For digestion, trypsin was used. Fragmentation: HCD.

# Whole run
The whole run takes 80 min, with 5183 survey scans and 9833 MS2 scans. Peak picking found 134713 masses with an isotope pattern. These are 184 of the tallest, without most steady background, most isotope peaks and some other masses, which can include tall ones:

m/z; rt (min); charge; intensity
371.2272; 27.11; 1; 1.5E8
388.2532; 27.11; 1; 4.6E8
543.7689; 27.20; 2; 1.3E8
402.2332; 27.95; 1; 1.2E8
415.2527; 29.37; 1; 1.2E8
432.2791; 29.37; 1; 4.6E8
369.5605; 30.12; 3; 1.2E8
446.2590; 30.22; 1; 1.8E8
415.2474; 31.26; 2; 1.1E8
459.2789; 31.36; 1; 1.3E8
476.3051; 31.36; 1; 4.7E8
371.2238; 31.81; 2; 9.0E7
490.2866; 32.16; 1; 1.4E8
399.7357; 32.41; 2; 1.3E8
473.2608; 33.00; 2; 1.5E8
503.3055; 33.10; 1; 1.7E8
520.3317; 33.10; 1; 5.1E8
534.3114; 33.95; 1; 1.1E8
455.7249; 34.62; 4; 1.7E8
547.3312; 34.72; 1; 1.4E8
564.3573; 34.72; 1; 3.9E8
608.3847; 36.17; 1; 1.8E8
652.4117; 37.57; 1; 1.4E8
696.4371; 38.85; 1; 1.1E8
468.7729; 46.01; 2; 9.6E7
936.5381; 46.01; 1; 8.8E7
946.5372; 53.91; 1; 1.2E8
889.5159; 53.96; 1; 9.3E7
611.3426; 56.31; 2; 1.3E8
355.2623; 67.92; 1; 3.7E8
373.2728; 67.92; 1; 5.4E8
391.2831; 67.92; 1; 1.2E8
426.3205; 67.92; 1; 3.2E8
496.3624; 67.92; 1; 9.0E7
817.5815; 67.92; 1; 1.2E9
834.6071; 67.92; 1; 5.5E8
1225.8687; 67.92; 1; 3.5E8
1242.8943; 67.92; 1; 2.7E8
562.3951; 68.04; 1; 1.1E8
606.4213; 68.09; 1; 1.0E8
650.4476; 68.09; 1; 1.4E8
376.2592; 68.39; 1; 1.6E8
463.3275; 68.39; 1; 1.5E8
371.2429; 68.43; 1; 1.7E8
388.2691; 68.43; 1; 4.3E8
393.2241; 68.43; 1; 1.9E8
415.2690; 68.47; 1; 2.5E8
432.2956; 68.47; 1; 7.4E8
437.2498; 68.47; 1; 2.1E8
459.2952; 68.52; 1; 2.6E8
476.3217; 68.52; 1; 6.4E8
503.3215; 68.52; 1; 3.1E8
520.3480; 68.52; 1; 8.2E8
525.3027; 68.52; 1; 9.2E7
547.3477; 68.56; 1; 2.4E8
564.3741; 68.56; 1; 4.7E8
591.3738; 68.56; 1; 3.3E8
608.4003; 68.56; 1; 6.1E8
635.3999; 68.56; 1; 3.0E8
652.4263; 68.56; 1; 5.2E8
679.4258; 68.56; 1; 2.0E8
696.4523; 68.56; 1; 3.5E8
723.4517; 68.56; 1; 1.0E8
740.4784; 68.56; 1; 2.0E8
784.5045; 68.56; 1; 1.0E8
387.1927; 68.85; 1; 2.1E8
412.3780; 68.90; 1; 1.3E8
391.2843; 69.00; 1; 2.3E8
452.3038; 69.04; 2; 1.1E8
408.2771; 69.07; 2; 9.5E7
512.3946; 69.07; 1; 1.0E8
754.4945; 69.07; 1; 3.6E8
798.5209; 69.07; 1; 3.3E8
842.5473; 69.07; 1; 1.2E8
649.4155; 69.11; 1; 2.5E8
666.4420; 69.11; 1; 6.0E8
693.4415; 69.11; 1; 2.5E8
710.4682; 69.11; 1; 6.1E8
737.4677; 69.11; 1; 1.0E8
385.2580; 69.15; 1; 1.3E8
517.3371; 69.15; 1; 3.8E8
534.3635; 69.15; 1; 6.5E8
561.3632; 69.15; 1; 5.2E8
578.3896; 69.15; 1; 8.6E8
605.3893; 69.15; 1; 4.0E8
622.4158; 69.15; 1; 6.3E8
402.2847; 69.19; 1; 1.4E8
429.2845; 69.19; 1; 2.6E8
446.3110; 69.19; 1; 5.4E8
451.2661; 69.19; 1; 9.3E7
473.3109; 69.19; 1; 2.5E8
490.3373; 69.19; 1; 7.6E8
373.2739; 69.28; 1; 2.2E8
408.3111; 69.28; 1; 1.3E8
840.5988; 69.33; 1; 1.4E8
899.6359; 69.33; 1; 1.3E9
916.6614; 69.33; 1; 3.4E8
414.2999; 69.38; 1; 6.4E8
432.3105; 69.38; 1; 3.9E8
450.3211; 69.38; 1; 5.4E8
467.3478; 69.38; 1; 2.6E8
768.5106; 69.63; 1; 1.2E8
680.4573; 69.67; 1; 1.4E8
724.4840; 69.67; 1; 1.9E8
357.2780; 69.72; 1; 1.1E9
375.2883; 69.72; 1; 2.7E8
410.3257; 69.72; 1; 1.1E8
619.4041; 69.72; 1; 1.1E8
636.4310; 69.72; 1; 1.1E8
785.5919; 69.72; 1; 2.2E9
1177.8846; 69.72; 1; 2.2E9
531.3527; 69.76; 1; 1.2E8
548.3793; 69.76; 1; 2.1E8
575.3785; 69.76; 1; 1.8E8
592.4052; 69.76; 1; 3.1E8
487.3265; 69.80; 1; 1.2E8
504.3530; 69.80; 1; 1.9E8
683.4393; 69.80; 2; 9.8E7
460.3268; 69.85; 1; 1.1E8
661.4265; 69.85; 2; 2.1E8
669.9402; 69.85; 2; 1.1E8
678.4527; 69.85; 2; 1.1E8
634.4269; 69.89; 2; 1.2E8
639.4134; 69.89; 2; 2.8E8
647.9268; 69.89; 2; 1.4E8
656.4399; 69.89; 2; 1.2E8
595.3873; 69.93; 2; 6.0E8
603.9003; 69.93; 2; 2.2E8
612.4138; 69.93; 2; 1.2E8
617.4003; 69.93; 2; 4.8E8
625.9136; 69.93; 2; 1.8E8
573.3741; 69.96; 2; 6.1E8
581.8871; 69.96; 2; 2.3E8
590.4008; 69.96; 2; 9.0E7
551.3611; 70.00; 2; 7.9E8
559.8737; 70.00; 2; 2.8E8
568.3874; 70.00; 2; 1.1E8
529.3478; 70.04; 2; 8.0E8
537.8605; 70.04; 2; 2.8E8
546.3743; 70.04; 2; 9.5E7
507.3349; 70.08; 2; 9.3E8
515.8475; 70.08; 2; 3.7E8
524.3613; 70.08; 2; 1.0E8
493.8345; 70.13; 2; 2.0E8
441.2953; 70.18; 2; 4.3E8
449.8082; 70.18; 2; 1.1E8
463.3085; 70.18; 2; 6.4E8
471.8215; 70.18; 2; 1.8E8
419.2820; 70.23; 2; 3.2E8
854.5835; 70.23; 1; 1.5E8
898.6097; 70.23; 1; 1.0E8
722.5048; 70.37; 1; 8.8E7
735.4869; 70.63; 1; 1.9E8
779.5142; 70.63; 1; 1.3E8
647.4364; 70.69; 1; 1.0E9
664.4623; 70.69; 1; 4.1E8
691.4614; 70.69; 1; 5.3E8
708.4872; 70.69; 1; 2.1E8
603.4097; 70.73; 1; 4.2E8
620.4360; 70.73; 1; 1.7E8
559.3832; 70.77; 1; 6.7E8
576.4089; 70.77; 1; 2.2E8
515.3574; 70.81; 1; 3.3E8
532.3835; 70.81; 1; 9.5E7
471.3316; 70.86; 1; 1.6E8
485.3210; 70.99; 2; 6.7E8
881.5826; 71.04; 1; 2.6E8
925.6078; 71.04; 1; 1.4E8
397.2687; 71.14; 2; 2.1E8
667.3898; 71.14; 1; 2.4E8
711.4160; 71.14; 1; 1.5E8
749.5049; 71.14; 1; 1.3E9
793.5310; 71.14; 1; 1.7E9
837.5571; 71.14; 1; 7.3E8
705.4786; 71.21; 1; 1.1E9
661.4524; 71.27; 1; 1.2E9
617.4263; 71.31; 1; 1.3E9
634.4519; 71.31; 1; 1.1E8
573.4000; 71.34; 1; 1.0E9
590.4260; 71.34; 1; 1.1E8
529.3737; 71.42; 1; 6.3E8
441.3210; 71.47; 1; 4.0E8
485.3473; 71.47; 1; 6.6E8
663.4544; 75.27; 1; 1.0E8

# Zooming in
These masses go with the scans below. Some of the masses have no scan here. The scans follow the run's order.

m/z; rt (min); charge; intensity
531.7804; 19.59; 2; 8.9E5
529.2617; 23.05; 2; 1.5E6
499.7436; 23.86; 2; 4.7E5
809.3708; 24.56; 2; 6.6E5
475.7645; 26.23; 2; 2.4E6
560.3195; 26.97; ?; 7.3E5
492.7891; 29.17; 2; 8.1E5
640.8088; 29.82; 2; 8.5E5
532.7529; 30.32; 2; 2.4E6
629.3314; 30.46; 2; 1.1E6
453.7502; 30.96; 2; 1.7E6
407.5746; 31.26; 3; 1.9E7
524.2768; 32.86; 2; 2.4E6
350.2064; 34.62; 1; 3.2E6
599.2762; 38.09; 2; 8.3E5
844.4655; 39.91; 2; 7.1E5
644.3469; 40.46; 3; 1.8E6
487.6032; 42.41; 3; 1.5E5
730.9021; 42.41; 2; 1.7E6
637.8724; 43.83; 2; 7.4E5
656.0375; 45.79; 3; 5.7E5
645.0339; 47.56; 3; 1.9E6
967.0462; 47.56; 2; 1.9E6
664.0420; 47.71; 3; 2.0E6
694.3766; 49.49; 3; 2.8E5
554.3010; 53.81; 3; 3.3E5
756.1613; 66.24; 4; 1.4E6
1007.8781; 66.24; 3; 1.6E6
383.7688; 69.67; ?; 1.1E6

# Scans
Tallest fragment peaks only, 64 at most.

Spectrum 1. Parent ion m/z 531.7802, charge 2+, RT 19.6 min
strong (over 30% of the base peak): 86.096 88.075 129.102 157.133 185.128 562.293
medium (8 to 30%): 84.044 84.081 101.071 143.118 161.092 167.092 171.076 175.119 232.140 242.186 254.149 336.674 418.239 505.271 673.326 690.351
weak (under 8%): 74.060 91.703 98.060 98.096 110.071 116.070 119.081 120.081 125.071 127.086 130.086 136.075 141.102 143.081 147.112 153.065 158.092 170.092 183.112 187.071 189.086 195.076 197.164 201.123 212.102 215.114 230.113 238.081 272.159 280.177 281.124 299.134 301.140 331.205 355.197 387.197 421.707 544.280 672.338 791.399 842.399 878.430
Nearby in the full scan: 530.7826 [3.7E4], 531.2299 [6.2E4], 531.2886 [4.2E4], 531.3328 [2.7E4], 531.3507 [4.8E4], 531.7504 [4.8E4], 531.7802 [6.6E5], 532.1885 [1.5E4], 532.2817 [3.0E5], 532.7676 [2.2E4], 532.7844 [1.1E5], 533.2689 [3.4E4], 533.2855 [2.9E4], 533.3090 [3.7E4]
Proposed peptide: ALSTQGSSVGR
Conf.: 99%
Peak labels:
imm T	74.060
imm Q-NH3	84.044
imm L/I	86.096
imm Q	101.071
a_2	157.133
y_1-NH3	158.092
int ST-CO	161.092
int ST-H2O	171.076
y_1	175.119
int LS-H2O	183.112
b_2	185.128
int ST	189.086
int LS	201.123
int TQ-H2O	212.102
y_2-NH3	215.114
int TQ	230.113
y_2	232.140
b_3-H2O	254.149
b_3	272.159
y_3	331.205
y_7-H2O 2+	336.674
b_4-H2O	355.197
y_8-H2O 2+	387.197
y_4	418.239
y_5	505.271
y_6-H2O	544.280
y_6	562.293
y_7-H2O	672.338
y_7-NH3	673.326
y_7	690.351
y_8	791.399
y_9	878.430

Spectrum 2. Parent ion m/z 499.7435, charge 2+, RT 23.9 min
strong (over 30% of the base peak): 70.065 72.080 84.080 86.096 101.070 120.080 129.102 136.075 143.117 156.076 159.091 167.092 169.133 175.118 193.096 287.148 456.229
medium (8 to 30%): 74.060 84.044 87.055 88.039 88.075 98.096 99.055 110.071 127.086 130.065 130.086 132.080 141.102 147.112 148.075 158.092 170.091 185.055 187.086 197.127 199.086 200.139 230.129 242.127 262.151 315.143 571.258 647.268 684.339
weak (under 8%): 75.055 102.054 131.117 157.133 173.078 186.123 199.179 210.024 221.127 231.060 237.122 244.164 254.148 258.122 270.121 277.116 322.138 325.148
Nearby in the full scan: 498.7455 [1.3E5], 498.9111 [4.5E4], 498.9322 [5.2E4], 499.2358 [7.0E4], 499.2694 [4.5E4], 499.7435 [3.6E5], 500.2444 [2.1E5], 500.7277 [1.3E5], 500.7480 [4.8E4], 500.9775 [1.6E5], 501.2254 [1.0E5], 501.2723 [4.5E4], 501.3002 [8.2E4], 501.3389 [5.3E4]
Proposed peptide: no confident match

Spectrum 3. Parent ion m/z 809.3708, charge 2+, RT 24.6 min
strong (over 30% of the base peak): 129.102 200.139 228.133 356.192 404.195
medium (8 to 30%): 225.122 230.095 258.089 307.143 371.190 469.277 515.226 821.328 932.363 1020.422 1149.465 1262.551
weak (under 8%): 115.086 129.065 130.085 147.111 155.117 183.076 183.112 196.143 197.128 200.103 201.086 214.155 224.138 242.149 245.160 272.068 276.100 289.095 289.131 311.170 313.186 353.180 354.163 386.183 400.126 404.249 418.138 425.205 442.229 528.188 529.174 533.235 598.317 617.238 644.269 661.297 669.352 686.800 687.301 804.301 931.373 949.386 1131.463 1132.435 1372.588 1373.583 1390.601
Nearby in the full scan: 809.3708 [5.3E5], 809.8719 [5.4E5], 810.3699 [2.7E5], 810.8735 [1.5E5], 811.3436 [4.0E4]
Proposed peptide: (cam)-VAQLEAQC(cam)QEPC(cam)K
Conf.: 70%
Peak labels:
a_1	129.102
y_1-NH3	130.085
y_1	147.111
int EA-H2O	183.076
int AQ	200.103
a_2	200.139
int EA	201.086
int QL-CO	214.155
b_2	228.133
int PC(cam)-CO	230.095
int QL	242.149
int PC(cam)	258.089
int QC(cam)	289.095
y_2-H2O	289.131
y_2	307.143
int AQL	313.186
int QLE-H2O	353.180
b_3	356.192
int QLE	371.190
y_3-H2O	386.183
int C(cam)QE-H2O	400.126
y_3	404.195
int C(cam)QE	418.138
int AQLE	442.229
b_4	469.277
y_4-H2O	515.226
y_4	533.235
b_5	598.317
y_5-NH3	644.269
y_5	661.297
b_6	669.352
y_11-H2O 2+	686.800
y_11-NH3 2+	687.301
y_6-NH3	804.301
y_6	821.328
y_7-H2O	931.373
y_7-NH3	932.363
y_7	949.386
y_8	1020.422
y_9-H2O	1131.463
y_9-NH3	1132.435
y_9	1149.465
y_10	1262.551
y_11-H2O	1372.588
y_11-NH3	1373.583
y_11	1390.601

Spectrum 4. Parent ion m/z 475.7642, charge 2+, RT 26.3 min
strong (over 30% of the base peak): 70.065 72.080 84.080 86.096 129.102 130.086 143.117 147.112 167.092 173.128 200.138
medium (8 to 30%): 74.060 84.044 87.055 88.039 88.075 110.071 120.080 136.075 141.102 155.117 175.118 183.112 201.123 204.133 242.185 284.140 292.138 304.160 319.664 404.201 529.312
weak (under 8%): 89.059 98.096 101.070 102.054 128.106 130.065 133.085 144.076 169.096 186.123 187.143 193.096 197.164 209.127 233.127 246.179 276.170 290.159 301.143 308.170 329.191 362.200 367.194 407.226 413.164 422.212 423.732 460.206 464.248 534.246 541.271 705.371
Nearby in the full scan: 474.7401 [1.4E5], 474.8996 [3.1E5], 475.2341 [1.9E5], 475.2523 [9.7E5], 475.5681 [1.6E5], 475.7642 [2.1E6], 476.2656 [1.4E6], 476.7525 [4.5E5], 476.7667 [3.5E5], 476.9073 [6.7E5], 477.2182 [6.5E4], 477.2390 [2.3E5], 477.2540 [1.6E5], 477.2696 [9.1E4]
Proposed peptide: NIH(cam)PWVK
Conf.: 85%
Peak labels:
imm P	70.065
imm V	72.080
imm K-NH3	84.080
imm L/I	86.096
a_1	87.055
imm H	110.071
y_1-H2O	129.102
y_1-NH3	130.086
y_1	147.112
a_2	200.138
y_2	246.179
y_5 2+	362.200
b_3-H2O	404.201
b_3	422.212
y_4	529.312

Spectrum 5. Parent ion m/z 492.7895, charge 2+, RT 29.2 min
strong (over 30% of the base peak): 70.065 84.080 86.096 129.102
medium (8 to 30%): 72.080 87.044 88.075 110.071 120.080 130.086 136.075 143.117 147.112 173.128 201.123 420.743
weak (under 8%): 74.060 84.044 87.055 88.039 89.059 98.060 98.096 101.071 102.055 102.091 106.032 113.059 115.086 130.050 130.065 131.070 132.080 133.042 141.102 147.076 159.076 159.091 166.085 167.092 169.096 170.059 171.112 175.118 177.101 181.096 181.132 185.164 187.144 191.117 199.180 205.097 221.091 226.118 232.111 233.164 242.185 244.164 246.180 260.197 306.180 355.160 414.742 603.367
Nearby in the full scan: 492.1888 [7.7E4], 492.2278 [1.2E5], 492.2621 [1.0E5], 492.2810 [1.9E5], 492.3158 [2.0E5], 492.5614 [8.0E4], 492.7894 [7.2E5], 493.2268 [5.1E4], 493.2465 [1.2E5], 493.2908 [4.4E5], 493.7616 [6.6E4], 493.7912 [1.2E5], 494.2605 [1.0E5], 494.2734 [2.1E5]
Proposed peptide: (cam)-VPQETLLK
Conf.: 75%
Peak labels:
imm P	70.065
imm V	72.080
imm T	74.060
imm E-H2O	84.044
imm K-NH3	84.080
imm L/I	86.096
imm Q	101.071
imm E	102.055
a_1	129.102
y_1-NH3	130.086
y_1	147.112
int PQ	226.118
y_2-H2O	242.185
y_2	260.197
int PQE	355.160
y_7 2+	414.742
y_5	603.367

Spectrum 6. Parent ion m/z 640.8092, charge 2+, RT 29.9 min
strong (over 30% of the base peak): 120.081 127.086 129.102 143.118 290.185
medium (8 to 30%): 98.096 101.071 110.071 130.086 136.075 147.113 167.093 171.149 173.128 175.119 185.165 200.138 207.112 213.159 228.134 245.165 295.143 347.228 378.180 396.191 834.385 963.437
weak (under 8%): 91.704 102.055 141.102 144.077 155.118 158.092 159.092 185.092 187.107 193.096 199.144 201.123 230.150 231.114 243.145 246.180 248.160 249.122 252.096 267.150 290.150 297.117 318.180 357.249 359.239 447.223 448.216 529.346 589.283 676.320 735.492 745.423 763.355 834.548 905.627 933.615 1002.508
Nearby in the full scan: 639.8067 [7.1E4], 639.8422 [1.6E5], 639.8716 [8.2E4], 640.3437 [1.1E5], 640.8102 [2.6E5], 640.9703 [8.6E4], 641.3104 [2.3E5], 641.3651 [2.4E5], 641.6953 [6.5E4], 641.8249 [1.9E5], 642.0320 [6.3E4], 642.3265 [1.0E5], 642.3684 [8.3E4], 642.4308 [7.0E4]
Proposed peptide: (cam)-LFEASVETGDR
Conf.: 70%
Peak labels:
imm E	102.055
imm F	120.081
a_1	143.118
y_1-NH3	158.092
y_1	175.119
y_2	290.150
a_2	290.185
b_2	318.180
b_3	447.223
y_4	448.216
y_6	676.320
y_7	763.355
y_8	834.385
y_9	963.437

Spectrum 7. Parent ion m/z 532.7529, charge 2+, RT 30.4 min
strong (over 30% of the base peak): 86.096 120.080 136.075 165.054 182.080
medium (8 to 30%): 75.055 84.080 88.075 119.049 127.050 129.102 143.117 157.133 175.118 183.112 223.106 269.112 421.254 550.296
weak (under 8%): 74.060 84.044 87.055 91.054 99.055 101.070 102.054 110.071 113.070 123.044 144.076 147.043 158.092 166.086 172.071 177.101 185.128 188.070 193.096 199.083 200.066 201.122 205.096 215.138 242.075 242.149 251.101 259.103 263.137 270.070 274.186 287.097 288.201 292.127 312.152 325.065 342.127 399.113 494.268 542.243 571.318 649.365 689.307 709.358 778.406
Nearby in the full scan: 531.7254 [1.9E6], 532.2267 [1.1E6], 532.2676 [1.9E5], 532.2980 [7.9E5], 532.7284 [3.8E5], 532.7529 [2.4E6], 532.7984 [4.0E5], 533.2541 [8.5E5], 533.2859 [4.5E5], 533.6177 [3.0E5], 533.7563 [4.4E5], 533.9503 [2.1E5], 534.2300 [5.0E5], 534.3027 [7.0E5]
Proposed peptide: (cam)-NDEVEFVR
Conf.: 70%
Peak labels:
imm E-H2O	84.044
imm N	87.055
imm E	102.054
imm F	120.080
a_1	144.076
y_1-NH3	158.092
b_1	172.071
y_1	175.118
a_2	259.103
b_2-NH3	270.070
y_2	274.186
b_2	287.097
b_3-NH3	399.113
y_3	421.254
y_4	550.296
y_5	649.365
y_6	778.406

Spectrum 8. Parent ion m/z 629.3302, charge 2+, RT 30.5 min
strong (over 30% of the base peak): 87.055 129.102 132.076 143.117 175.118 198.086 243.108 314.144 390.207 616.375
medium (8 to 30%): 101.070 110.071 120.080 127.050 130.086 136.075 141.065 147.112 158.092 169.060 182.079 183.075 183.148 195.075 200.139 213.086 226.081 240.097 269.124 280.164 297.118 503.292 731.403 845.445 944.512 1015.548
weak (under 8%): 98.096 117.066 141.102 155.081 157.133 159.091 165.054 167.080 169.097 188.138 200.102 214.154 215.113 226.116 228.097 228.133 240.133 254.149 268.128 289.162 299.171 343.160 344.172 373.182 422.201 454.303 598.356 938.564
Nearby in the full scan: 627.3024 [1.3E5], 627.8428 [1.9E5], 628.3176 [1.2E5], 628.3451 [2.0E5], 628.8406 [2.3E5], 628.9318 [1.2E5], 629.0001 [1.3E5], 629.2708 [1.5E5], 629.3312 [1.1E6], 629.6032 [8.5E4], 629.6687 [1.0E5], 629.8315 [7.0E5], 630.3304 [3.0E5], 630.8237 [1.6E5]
Proposed peptide: (cam)-GQAVNDLITNR
Conf.: 70%
Peak labels:
a_1	87.055
imm Q	101.070
y_1-NH3	158.092
y_1	175.118
int QA	200.102
a_2	215.113
b_2-NH3	226.081
b_2	243.108
y_2	289.162
b_3-NH3	297.118
int QAV	299.171
b_3	314.144
int NDL	343.160
y_3-NH3	373.182
y_3	390.207
y_4	503.292
y_5	616.375
y_6	731.403
y_7	845.445
y_8	944.512
y_9	1015.548

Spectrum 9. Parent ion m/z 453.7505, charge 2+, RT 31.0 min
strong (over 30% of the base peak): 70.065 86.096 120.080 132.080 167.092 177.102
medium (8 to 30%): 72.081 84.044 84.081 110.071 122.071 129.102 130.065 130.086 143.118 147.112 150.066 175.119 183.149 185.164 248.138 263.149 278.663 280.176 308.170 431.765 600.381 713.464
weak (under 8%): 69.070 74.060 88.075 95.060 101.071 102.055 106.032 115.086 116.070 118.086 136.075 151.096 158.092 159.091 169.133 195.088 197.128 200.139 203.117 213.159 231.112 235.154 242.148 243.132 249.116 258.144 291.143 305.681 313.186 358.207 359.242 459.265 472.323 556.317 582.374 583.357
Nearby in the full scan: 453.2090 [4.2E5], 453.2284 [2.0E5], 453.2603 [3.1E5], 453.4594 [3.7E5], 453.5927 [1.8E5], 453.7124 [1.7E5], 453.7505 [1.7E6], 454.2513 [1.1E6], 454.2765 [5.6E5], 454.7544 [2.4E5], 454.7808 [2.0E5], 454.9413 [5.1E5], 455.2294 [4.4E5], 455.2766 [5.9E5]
Proposed peptide: (cam)-FAEIIEK
Conf.: 35%
Peak labels:
imm E-H2O	84.044
imm K-NH3	84.081
imm L/I	86.096
imm E	102.055
imm F	120.080
y_1-H2O	129.102
y_1-NH3	130.086
y_1	147.112
a_1	177.102
a_2	248.138
y_2-H2O	258.144

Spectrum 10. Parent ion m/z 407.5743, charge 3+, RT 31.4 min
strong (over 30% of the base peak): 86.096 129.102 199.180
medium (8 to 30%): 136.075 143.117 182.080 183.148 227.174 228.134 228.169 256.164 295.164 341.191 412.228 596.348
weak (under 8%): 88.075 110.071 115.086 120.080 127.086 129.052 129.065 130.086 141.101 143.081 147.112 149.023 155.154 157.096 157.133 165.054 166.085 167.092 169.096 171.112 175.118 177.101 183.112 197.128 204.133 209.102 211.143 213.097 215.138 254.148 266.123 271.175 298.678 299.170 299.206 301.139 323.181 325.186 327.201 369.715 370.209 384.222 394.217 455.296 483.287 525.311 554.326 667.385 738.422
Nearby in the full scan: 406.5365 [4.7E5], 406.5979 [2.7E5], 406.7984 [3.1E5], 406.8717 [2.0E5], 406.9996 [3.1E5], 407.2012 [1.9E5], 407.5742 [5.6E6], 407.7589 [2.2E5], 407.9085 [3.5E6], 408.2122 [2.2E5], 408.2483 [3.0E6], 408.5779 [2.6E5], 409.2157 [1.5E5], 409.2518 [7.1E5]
Proposed peptide: NRLVH(cam)GGRVR
Conf.: 20%
Other candidates: VLNLLNMIYK (prob. 5%)
Peak labels under the best match:
imm L/I	86.096
imm H	110.071
b_2 2+	136.075
y_1	175.118
y_6 2+	369.715
b_3	384.222
a_4	455.296
b_4	483.287
y_6	738.422

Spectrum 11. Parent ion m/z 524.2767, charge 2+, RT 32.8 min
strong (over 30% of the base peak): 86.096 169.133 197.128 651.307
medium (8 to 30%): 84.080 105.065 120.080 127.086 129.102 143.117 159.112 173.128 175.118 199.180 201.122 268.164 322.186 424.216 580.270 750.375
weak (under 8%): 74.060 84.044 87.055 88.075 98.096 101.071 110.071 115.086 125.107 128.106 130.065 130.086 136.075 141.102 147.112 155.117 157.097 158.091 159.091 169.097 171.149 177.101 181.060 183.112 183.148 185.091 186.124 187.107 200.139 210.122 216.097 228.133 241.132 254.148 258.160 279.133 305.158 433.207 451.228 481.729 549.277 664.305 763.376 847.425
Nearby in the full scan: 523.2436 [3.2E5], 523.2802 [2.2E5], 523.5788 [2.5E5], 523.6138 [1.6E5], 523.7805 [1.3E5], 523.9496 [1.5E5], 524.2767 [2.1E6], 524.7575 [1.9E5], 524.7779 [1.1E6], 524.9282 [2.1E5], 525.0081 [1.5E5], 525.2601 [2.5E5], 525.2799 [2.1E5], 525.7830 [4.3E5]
Proposed peptide: LSPVAEEFR
Conf.: 99%
Peak labels:
imm E-H2O	84.044
imm L/I	86.096
imm F	120.080
int SP-CO	157.097
y_1-NH3	158.091
int PV-CO	169.133
a_2	173.128
y_1	175.118
b_2-H2O	183.112
int SP	185.091
int PV	197.128
b_2	201.122
int PVA	268.164
y_2-NH3	305.158
y_2	322.186
y_7 2+	424.216
y_3	451.228
y_4	580.270
y_5	651.307
y_6	750.375
y_7	847.425

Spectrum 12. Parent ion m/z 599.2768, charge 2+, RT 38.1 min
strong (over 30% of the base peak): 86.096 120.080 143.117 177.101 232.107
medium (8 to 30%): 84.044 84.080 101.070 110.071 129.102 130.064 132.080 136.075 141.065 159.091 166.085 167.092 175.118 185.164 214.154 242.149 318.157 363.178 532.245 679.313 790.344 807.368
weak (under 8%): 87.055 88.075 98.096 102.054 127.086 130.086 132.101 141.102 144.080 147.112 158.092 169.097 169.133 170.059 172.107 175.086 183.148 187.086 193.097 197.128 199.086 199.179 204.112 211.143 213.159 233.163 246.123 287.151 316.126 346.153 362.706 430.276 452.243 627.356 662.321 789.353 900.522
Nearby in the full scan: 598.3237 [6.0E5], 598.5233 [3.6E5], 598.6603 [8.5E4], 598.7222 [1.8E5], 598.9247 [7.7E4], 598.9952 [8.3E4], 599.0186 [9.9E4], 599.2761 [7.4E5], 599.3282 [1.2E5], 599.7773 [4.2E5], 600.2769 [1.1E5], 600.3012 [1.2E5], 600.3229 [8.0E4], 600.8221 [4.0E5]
Proposed peptide: (cam)-FWQFGGNER
Conf.: 70%
Peak labels:
imm E-H2O	84.044
imm N	87.055
imm Q	101.070
imm E	102.054
imm F	120.080
y_1-NH3	158.092
imm W	159.091
y_1	175.118
a_1	177.101
a_2	363.178
y_5	532.245
y_6	679.313
y_7-H2O	789.353
y_7-NH3	790.344
y_7	807.368

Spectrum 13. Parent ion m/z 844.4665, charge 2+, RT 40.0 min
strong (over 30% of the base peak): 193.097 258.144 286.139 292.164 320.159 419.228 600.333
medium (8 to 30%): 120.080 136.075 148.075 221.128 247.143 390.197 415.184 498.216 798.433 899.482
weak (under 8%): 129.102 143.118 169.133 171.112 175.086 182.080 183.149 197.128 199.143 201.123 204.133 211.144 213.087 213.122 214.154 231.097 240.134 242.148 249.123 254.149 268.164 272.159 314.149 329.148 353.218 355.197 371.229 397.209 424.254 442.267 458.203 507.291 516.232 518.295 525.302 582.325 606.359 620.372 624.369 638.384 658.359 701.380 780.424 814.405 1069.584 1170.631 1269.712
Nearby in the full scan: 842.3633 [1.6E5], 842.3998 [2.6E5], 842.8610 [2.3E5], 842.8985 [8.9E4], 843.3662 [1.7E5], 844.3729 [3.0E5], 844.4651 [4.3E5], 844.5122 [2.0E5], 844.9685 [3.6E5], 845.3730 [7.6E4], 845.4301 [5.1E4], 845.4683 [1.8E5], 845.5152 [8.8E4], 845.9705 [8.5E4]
Proposed peptide: (cam)-YVVVTGITPTPLGEGK
Conf.: 75%
Peak labels:
y_1-H2O	129.102
imm Y	136.075
int GI-CO	143.118
int GI	171.112
int PL-CO	183.149
a_1	193.097
int VV	199.143
int VT	201.123
y_2	204.133
int PL	211.144
int VTG-H2O	240.134
int TGI-H2O	254.149
int VTG	258.144
int PLG	268.164
int TGI	272.159
a_2	292.164
b_2	320.159
int VTGI	371.229
y_4	390.197
int TPTP	397.209
b_3	419.228
b_4	518.295
y_6-H2O	582.325
y_6	600.333
b_6-H2O	658.359
y_7	701.380
y_8-H2O	780.424
y_8	798.433
y_9	899.482
y_11	1069.584
y_12	1170.631
y_13	1269.712

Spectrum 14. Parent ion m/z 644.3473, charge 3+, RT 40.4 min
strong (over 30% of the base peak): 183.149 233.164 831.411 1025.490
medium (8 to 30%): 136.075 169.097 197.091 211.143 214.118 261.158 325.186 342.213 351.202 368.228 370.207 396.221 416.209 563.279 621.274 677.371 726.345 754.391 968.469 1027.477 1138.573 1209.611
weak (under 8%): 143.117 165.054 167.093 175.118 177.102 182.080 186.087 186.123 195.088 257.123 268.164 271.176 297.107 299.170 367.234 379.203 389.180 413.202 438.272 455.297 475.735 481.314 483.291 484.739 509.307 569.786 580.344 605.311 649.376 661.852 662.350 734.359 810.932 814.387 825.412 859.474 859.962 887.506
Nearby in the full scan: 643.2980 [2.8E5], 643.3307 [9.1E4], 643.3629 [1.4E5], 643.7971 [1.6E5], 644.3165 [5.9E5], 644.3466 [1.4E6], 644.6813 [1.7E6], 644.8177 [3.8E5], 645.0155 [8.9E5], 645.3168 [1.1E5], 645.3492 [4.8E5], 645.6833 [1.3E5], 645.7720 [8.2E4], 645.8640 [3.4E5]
Proposed peptide: VNPLGGAIALGHPLGC(cam)TGAR
Conf.: 99%
Peak labels:
int GH-CO	167.093
y_1	175.118
int PL-CO	183.149
int GGA	186.087
a_2	186.123
int GH	195.088
b_2-NH3	197.091
int PL	211.143
b_2	214.118
int PLG	268.164
int LGGA	299.170
int NPL	325.186
int ALGH	379.203
int PLGGA	396.221
y_8 2+	416.209
y_9-H2O 2+	475.735
y_9 2+	484.739
int PLGGAI	509.307
y_11 2+	569.786
y_12 2+	605.311
y_6	621.274
y_13 2+	661.852
y_13 2+ iso1	662.350
y_7	734.359
y_16 2+	754.391
y_17 2+	810.932
y_8-NH3	814.387
y_8	831.411
y_9	968.469
y_10	1025.490
y_11	1138.573
y_12	1209.611

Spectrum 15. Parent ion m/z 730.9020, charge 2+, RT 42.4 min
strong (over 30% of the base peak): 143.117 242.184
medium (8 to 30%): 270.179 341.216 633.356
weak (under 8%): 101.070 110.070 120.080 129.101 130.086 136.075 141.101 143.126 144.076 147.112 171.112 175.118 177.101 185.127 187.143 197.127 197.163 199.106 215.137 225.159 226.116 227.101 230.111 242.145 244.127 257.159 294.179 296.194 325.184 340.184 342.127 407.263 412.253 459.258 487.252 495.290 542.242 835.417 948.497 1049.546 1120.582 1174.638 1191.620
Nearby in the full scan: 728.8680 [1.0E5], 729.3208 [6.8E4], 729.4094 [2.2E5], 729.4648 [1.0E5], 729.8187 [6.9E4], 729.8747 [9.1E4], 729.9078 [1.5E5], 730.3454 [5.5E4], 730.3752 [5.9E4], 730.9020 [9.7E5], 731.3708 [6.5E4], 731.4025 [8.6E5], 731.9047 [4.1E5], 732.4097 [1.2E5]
Proposed peptide: (cam)-IVAATLSDPELFK
Conf.: 90%
Peak labels:
imm F	120.080
y_1-H2O	129.101
y_1-NH3	130.086
a_1	143.117
y_1	147.112
b_1	171.112
int TL-CO	187.143
int TL-H2O	197.127
int PE-CO	199.106
int TL	215.137
int AAT-H2O	226.116
int PE	227.101
int VAA	242.145
a_2	242.184
int AAT	244.127
b_2	270.179
y_2	294.179
int PEL	340.184
b_3	341.216
int DPE	342.127
y_3	407.263
b_4	412.253
int PELF	487.252
b_5-H2O	495.290
y_5	633.356
y_7	835.417
y_8	948.497
y_9	1049.546
y_10	1120.582
y_11	1191.620

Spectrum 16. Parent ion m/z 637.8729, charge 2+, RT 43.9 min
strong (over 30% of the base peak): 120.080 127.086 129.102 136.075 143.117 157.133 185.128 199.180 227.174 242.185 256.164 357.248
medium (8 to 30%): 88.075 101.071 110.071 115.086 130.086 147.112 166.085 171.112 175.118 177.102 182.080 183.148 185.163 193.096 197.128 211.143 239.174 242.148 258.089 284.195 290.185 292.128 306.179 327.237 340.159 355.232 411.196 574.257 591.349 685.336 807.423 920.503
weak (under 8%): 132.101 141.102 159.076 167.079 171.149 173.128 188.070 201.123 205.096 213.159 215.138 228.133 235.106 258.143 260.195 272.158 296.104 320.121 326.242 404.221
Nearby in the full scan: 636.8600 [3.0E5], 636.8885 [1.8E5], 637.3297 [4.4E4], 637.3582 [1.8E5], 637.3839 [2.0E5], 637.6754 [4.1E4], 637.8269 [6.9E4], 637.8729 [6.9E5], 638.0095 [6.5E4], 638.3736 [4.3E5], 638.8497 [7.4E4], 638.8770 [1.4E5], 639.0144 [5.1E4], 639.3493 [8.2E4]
Proposed peptide: IAAVLTDSFPLK
Conf.: 99%
Peak labels:
imm F	120.080
y_1-H2O	129.102
y_1-NH3	130.086
y_1	147.112
a_2	157.133
b_2	185.128
int AAV	242.148
y_2-H2O	242.185
b_3	256.164
y_2	260.195
int AVL	284.195
a_4	327.237
b_4	355.232
y_3	357.248
y_5	591.349
y_7	807.423
y_8	920.503

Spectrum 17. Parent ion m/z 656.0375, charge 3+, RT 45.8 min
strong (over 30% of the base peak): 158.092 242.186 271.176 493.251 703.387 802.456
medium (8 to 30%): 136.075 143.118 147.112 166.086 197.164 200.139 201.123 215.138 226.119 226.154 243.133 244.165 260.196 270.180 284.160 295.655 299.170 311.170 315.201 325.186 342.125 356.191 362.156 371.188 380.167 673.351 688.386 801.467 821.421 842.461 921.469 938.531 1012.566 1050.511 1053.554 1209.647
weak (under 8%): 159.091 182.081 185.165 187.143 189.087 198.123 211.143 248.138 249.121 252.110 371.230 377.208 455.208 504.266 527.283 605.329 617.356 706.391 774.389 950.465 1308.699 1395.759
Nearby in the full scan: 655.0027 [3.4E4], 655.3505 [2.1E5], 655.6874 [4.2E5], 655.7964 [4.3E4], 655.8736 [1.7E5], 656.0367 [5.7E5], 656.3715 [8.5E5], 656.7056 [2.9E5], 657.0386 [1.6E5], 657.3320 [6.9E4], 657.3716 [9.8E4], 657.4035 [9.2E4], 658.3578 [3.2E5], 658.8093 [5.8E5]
Proposed peptide: (cam)-VISTLSVGVDHLALDEIK
Conf.: 35%
Peak labels:
y_1	147.112
a_2	242.186
y_2	260.196
b_2	270.180
int VGVD	371.188
y_3-H2O	371.230
y_4	504.266
y_9 2+	527.283
y_11 2+	605.329
y_5	617.356
y_6	688.386
y_7	801.467
y_8	938.531
y_9	1053.554
y_11	1209.647
y_12	1308.699
y_13	1395.759

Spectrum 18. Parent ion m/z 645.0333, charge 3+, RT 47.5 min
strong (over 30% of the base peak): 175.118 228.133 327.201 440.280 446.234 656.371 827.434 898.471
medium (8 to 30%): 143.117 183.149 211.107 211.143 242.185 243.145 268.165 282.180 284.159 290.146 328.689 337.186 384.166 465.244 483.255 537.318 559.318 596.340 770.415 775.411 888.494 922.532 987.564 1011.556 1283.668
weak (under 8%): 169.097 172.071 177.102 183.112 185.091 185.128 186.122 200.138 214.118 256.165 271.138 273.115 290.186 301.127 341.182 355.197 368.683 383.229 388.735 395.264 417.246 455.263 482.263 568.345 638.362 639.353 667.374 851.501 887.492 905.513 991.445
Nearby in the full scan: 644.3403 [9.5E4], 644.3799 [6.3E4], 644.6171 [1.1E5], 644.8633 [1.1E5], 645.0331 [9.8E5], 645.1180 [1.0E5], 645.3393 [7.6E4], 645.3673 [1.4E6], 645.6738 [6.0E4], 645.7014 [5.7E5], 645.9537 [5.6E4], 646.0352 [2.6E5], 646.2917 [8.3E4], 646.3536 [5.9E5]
Proposed peptide: INVLPLGSGAIAGNPLGVDR
Conf.: 99%
Peak labels:
int GN	172.071
y_1	175.118
int LP-CO	183.149
int AI	185.128
int NV-CO	186.122
a_2	200.138
b_2-NH3	211.107
int LP	211.143
int NV	214.118
b_2	228.133
int AIA	256.165
int PLG	268.165
int GSGA	273.115
y_2	290.146
b_3	327.201
y_6 2+	328.689
int PLGS	355.197
y_4	446.234
int PLGVD	482.263
int PLGSGA	483.255
y_5	559.318
y_6-H2O	638.362
precursor-NH3 3+	639.353
y_6	656.371
y_7	770.415
y_8	827.434
b_9	851.501
y_9	898.471
b_10-NH3	905.513
b_10	922.532
y_10	1011.556
y_14	1283.668

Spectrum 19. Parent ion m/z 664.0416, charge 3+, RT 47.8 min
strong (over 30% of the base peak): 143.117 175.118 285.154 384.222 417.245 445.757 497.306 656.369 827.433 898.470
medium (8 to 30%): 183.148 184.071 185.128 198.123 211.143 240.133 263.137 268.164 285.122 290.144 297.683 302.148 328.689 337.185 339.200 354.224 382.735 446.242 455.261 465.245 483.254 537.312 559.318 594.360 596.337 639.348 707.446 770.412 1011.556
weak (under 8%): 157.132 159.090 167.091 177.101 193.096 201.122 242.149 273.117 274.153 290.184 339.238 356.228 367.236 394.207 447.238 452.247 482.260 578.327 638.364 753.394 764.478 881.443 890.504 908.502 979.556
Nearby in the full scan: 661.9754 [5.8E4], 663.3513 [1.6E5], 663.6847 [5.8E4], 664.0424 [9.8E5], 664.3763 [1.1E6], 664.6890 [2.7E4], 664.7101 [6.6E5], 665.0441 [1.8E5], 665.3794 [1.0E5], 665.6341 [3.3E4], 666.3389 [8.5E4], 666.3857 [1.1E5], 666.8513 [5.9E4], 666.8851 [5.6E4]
Against scan 18, this peptide measures about 57.02 Da heavier. Shared peaks include scan 18's y_2, y_5, y_6, y_6 2+, y_7, y_8, y_9 and y_10. Moved by the same mass: that scan's b_2 to 285.154, b_3 to 384.222, b_10 to 979.556.
Proposed peptide: (cam)-INVLPLGSGAIAGNPLGVDR
Conf.: 75%
Peak labels:
a_1	143.117
int AI-CO	157.132
y_1	175.118
int LP-CO	183.148
int AI	185.128
int LP	211.143
int GAI	242.149
int PLG	268.164
y_2-NH3	273.117
b_2	285.154
y_2	290.144
y_6 2+	328.689
a_3	356.228
int PLGV	367.236
b_3	384.222
int PLGVD	482.260
int PLGSGA	483.254
b_4	497.306
y_5	559.318
b_5	594.360
y_6-H2O	638.364
y_6-NH3	639.348
y_6	656.369
b_6	707.446
y_7	770.412
y_8	827.433
y_9-NH3	881.443
b_9-H2O	890.504
y_9	898.470
b_10	979.556
y_10	1011.556

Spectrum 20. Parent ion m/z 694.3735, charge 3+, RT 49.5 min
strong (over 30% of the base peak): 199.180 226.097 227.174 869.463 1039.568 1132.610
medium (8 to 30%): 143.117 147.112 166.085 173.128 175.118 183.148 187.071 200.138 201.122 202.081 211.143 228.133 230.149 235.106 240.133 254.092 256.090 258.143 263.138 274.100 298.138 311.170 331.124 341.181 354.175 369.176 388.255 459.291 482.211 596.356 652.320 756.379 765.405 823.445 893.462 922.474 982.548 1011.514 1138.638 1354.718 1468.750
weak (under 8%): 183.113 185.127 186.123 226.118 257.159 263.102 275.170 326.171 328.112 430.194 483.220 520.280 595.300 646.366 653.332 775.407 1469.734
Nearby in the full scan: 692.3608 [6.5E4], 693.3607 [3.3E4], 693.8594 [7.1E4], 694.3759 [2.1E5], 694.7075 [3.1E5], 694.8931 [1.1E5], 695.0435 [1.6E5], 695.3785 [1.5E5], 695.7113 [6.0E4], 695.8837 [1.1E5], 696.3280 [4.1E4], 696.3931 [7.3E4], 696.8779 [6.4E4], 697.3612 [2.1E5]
Proposed peptide: ILADSINSEVGILC(cam)HALQK
Conf.: 99%
Peak labels:
y_1	147.112
int SI-CO	173.128
int SI-H2O	183.113
int LA	185.127
int AD	187.071
a_2	199.180
int IN-CO	200.138
int SI	201.122
int NS	202.081
b_2	227.174
int IN	228.133
y_4 2+	230.149
int ADS-H2O	256.090
y_2-H2O	257.159
y_2-NH3	258.143
int ADS	274.100
y_2	275.170
int NSE	331.124
y_3	388.255
int DSIN	430.194
y_4	459.291
int LC(cam)HA	482.211
y_16 3+	595.300
y_6	756.379
y_7	869.463
y_8	982.548
y_9	1039.568
y_10	1138.638
y_12	1354.718
y_13	1468.750
y_13 iso1	1469.734

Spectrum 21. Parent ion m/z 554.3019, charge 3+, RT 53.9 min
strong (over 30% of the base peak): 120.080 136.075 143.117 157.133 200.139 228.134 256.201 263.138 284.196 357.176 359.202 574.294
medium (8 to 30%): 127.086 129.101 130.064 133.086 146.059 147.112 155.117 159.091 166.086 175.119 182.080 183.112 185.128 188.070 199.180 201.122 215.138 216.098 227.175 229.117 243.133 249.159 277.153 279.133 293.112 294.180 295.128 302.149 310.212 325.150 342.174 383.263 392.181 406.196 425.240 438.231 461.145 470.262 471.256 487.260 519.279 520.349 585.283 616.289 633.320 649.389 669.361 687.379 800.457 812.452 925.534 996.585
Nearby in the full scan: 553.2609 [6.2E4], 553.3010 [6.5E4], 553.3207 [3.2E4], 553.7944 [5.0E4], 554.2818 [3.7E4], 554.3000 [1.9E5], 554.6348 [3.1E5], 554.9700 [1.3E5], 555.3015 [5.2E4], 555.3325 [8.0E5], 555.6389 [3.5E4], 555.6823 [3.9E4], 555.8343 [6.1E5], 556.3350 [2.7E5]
Proposed peptide: (cam)-GLELYLDLLSQPSR
Conf.: 70%
Peak labels:
imm Y	136.075
y_1	175.119
a_2	200.139
b_2	228.134
y_5-NH3 2+	279.133
y_3-NH3	342.174
b_3	357.176
y_3	359.202
int YLD	392.181
int ELY	406.196
b_4	470.262
y_4	487.260
int LELY	519.279
y_5	574.294
b_5	633.320
y_6-H2O	669.361
y_6	687.379
y_7	800.457

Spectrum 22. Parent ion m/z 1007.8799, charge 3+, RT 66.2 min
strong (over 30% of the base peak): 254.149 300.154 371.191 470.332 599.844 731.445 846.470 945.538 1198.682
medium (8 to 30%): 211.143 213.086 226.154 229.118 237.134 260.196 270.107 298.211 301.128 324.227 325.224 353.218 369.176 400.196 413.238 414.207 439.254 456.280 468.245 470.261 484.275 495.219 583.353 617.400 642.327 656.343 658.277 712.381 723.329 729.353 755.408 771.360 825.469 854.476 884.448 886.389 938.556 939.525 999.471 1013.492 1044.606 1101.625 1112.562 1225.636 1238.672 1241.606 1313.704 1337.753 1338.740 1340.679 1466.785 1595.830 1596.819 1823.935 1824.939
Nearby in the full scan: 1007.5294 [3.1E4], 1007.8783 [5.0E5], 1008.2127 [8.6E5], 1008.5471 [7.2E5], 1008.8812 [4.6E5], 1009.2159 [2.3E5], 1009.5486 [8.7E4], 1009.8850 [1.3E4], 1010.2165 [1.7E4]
Proposed peptide: ADIALVELLYHVEELDPGVVDNFPLLK
Conf.: 99%
Peak labels:
int PL	211.143
int DP	213.086
int DI	229.118
int HV	237.134
int PGV	254.149
y_2	260.196
int DPG	270.107
int IAL	298.211
b_3	300.154
int YH	301.128
int PLL	324.227
int PGVV	353.218
int DPGV	369.176
b_4	371.191
int YHV	400.196
int DIAL	413.238
int LYH	414.207
a_5	456.280
int PGVVD	468.245
y_4	470.332
b_5	484.275
int HVEE	495.219
y_11 2+	599.844
y_5	617.400
b_7	712.381
y_6	731.445
b_8	825.469
y_7	846.470
b_9	938.556
y_8	945.538
y_9	1044.606
b_10	1101.625
y_11	1198.682
b_11	1238.672
y_12	1313.704
b_12	1337.753
b_12 iso1	1338.740
b_13	1466.785
b_14	1595.830
b_14 iso1	1596.819
b_16	1823.935
b_16 iso1	1824.939

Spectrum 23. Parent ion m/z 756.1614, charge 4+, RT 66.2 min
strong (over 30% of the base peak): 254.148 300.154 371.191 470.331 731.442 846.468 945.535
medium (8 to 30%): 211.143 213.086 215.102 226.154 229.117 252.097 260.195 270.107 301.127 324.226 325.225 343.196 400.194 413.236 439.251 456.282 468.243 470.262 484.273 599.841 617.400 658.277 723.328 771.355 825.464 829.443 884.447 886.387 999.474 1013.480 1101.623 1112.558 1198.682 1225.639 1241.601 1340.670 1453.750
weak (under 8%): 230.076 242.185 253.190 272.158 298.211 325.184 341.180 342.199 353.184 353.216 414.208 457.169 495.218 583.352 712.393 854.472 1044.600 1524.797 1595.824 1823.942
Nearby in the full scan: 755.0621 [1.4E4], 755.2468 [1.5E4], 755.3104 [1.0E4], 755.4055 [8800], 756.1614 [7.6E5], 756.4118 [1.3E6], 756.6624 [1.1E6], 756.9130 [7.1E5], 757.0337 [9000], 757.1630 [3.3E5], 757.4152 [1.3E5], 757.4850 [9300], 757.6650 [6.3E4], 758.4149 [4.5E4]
The same neutral mass as scan 22, at another charge and at about the same time. Recurring here: that scan's y_4, y_5, y_6, y_7, y_8, y_9, y_11 and y_11 2+.
Proposed peptide: ADIALVELLYHVEELDPGVVDNFPLLK
Conf.: 99%
Peak labels:
int PL	211.143
int DP	213.086
int VD	215.102
int DI	229.117
int DN	230.076
y_2-H2O	242.185
int PGV	254.148
y_2	260.195
int DPG	270.107
a_3	272.158
int IAL	298.211
b_3	300.154
int YH	301.127
int PLL	324.226
int PLL iso1	325.225
int LVE	342.199
a_4	343.196
b_4-H2O	353.184
int PGVV	353.216
b_4	371.191
int YHV	400.194
int DIAL	413.236
int LYH	414.208
a_5	456.282
int PGVVD	468.243
y_4	470.331
b_5	484.273
int HVEE	495.218
y_11 2+	599.841
y_5	617.400
y_6	731.442
b_8	825.464
y_7-NH3	829.443
y_7	846.468
y_8	945.535
y_9	1044.600
b_10	1101.623
y_11	1198.682
b_14	1595.824
b_16	1823.942

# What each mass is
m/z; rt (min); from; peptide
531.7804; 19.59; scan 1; ALSTQGSSVGR
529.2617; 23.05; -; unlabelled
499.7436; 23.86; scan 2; unlabelled
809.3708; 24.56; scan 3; (cam)-VAQLEAQC(cam)QEPC(cam)K (uncertain)
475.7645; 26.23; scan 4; NIH(cam)PWVK
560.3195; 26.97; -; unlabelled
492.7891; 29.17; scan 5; (cam)-VPQETLLK (uncertain)
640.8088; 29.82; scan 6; (cam)-LFEASVETGDR (uncertain)
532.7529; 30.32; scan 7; (cam)-NDEVEFVR (uncertain)
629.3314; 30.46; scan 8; (cam)-GQAVNDLITNR (uncertain)
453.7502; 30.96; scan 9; (cam)-FAEIIEK (only a guess)
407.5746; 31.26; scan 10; NRLVH(cam)GGRVR (only a guess)
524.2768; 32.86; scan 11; LSPVAEEFR
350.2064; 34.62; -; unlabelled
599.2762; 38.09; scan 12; (cam)-FWQFGGNER (uncertain)
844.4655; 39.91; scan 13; (cam)-YVVVTGITPTPLGEGK (uncertain)
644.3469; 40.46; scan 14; VNPLGGAIALGHPLGC(cam)TGAR
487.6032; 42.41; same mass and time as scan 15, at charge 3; (cam)-IVAATLSDPELFK
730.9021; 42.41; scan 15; (cam)-IVAATLSDPELFK
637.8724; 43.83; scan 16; IAAVLTDSFPLK
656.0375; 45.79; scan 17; (cam)-VISTLSVGVDHLALDEIK (only a guess)
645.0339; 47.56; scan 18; INVLPLGSGAIAGNPLGVDR
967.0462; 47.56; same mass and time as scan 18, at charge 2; INVLPLGSGAIAGNPLGVDR
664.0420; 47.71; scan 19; (cam)-INVLPLGSGAIAGNPLGVDR (uncertain)
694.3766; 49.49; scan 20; ILADSINSEVGILC(cam)HALQK
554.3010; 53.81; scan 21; (cam)-GLELYLDLLSQPSR (uncertain)
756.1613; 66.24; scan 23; ADIALVELLYHVEELDPGVVDNFPLLK
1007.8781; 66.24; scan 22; ADIALVELLYHVEELDPGVVDNFPLLK
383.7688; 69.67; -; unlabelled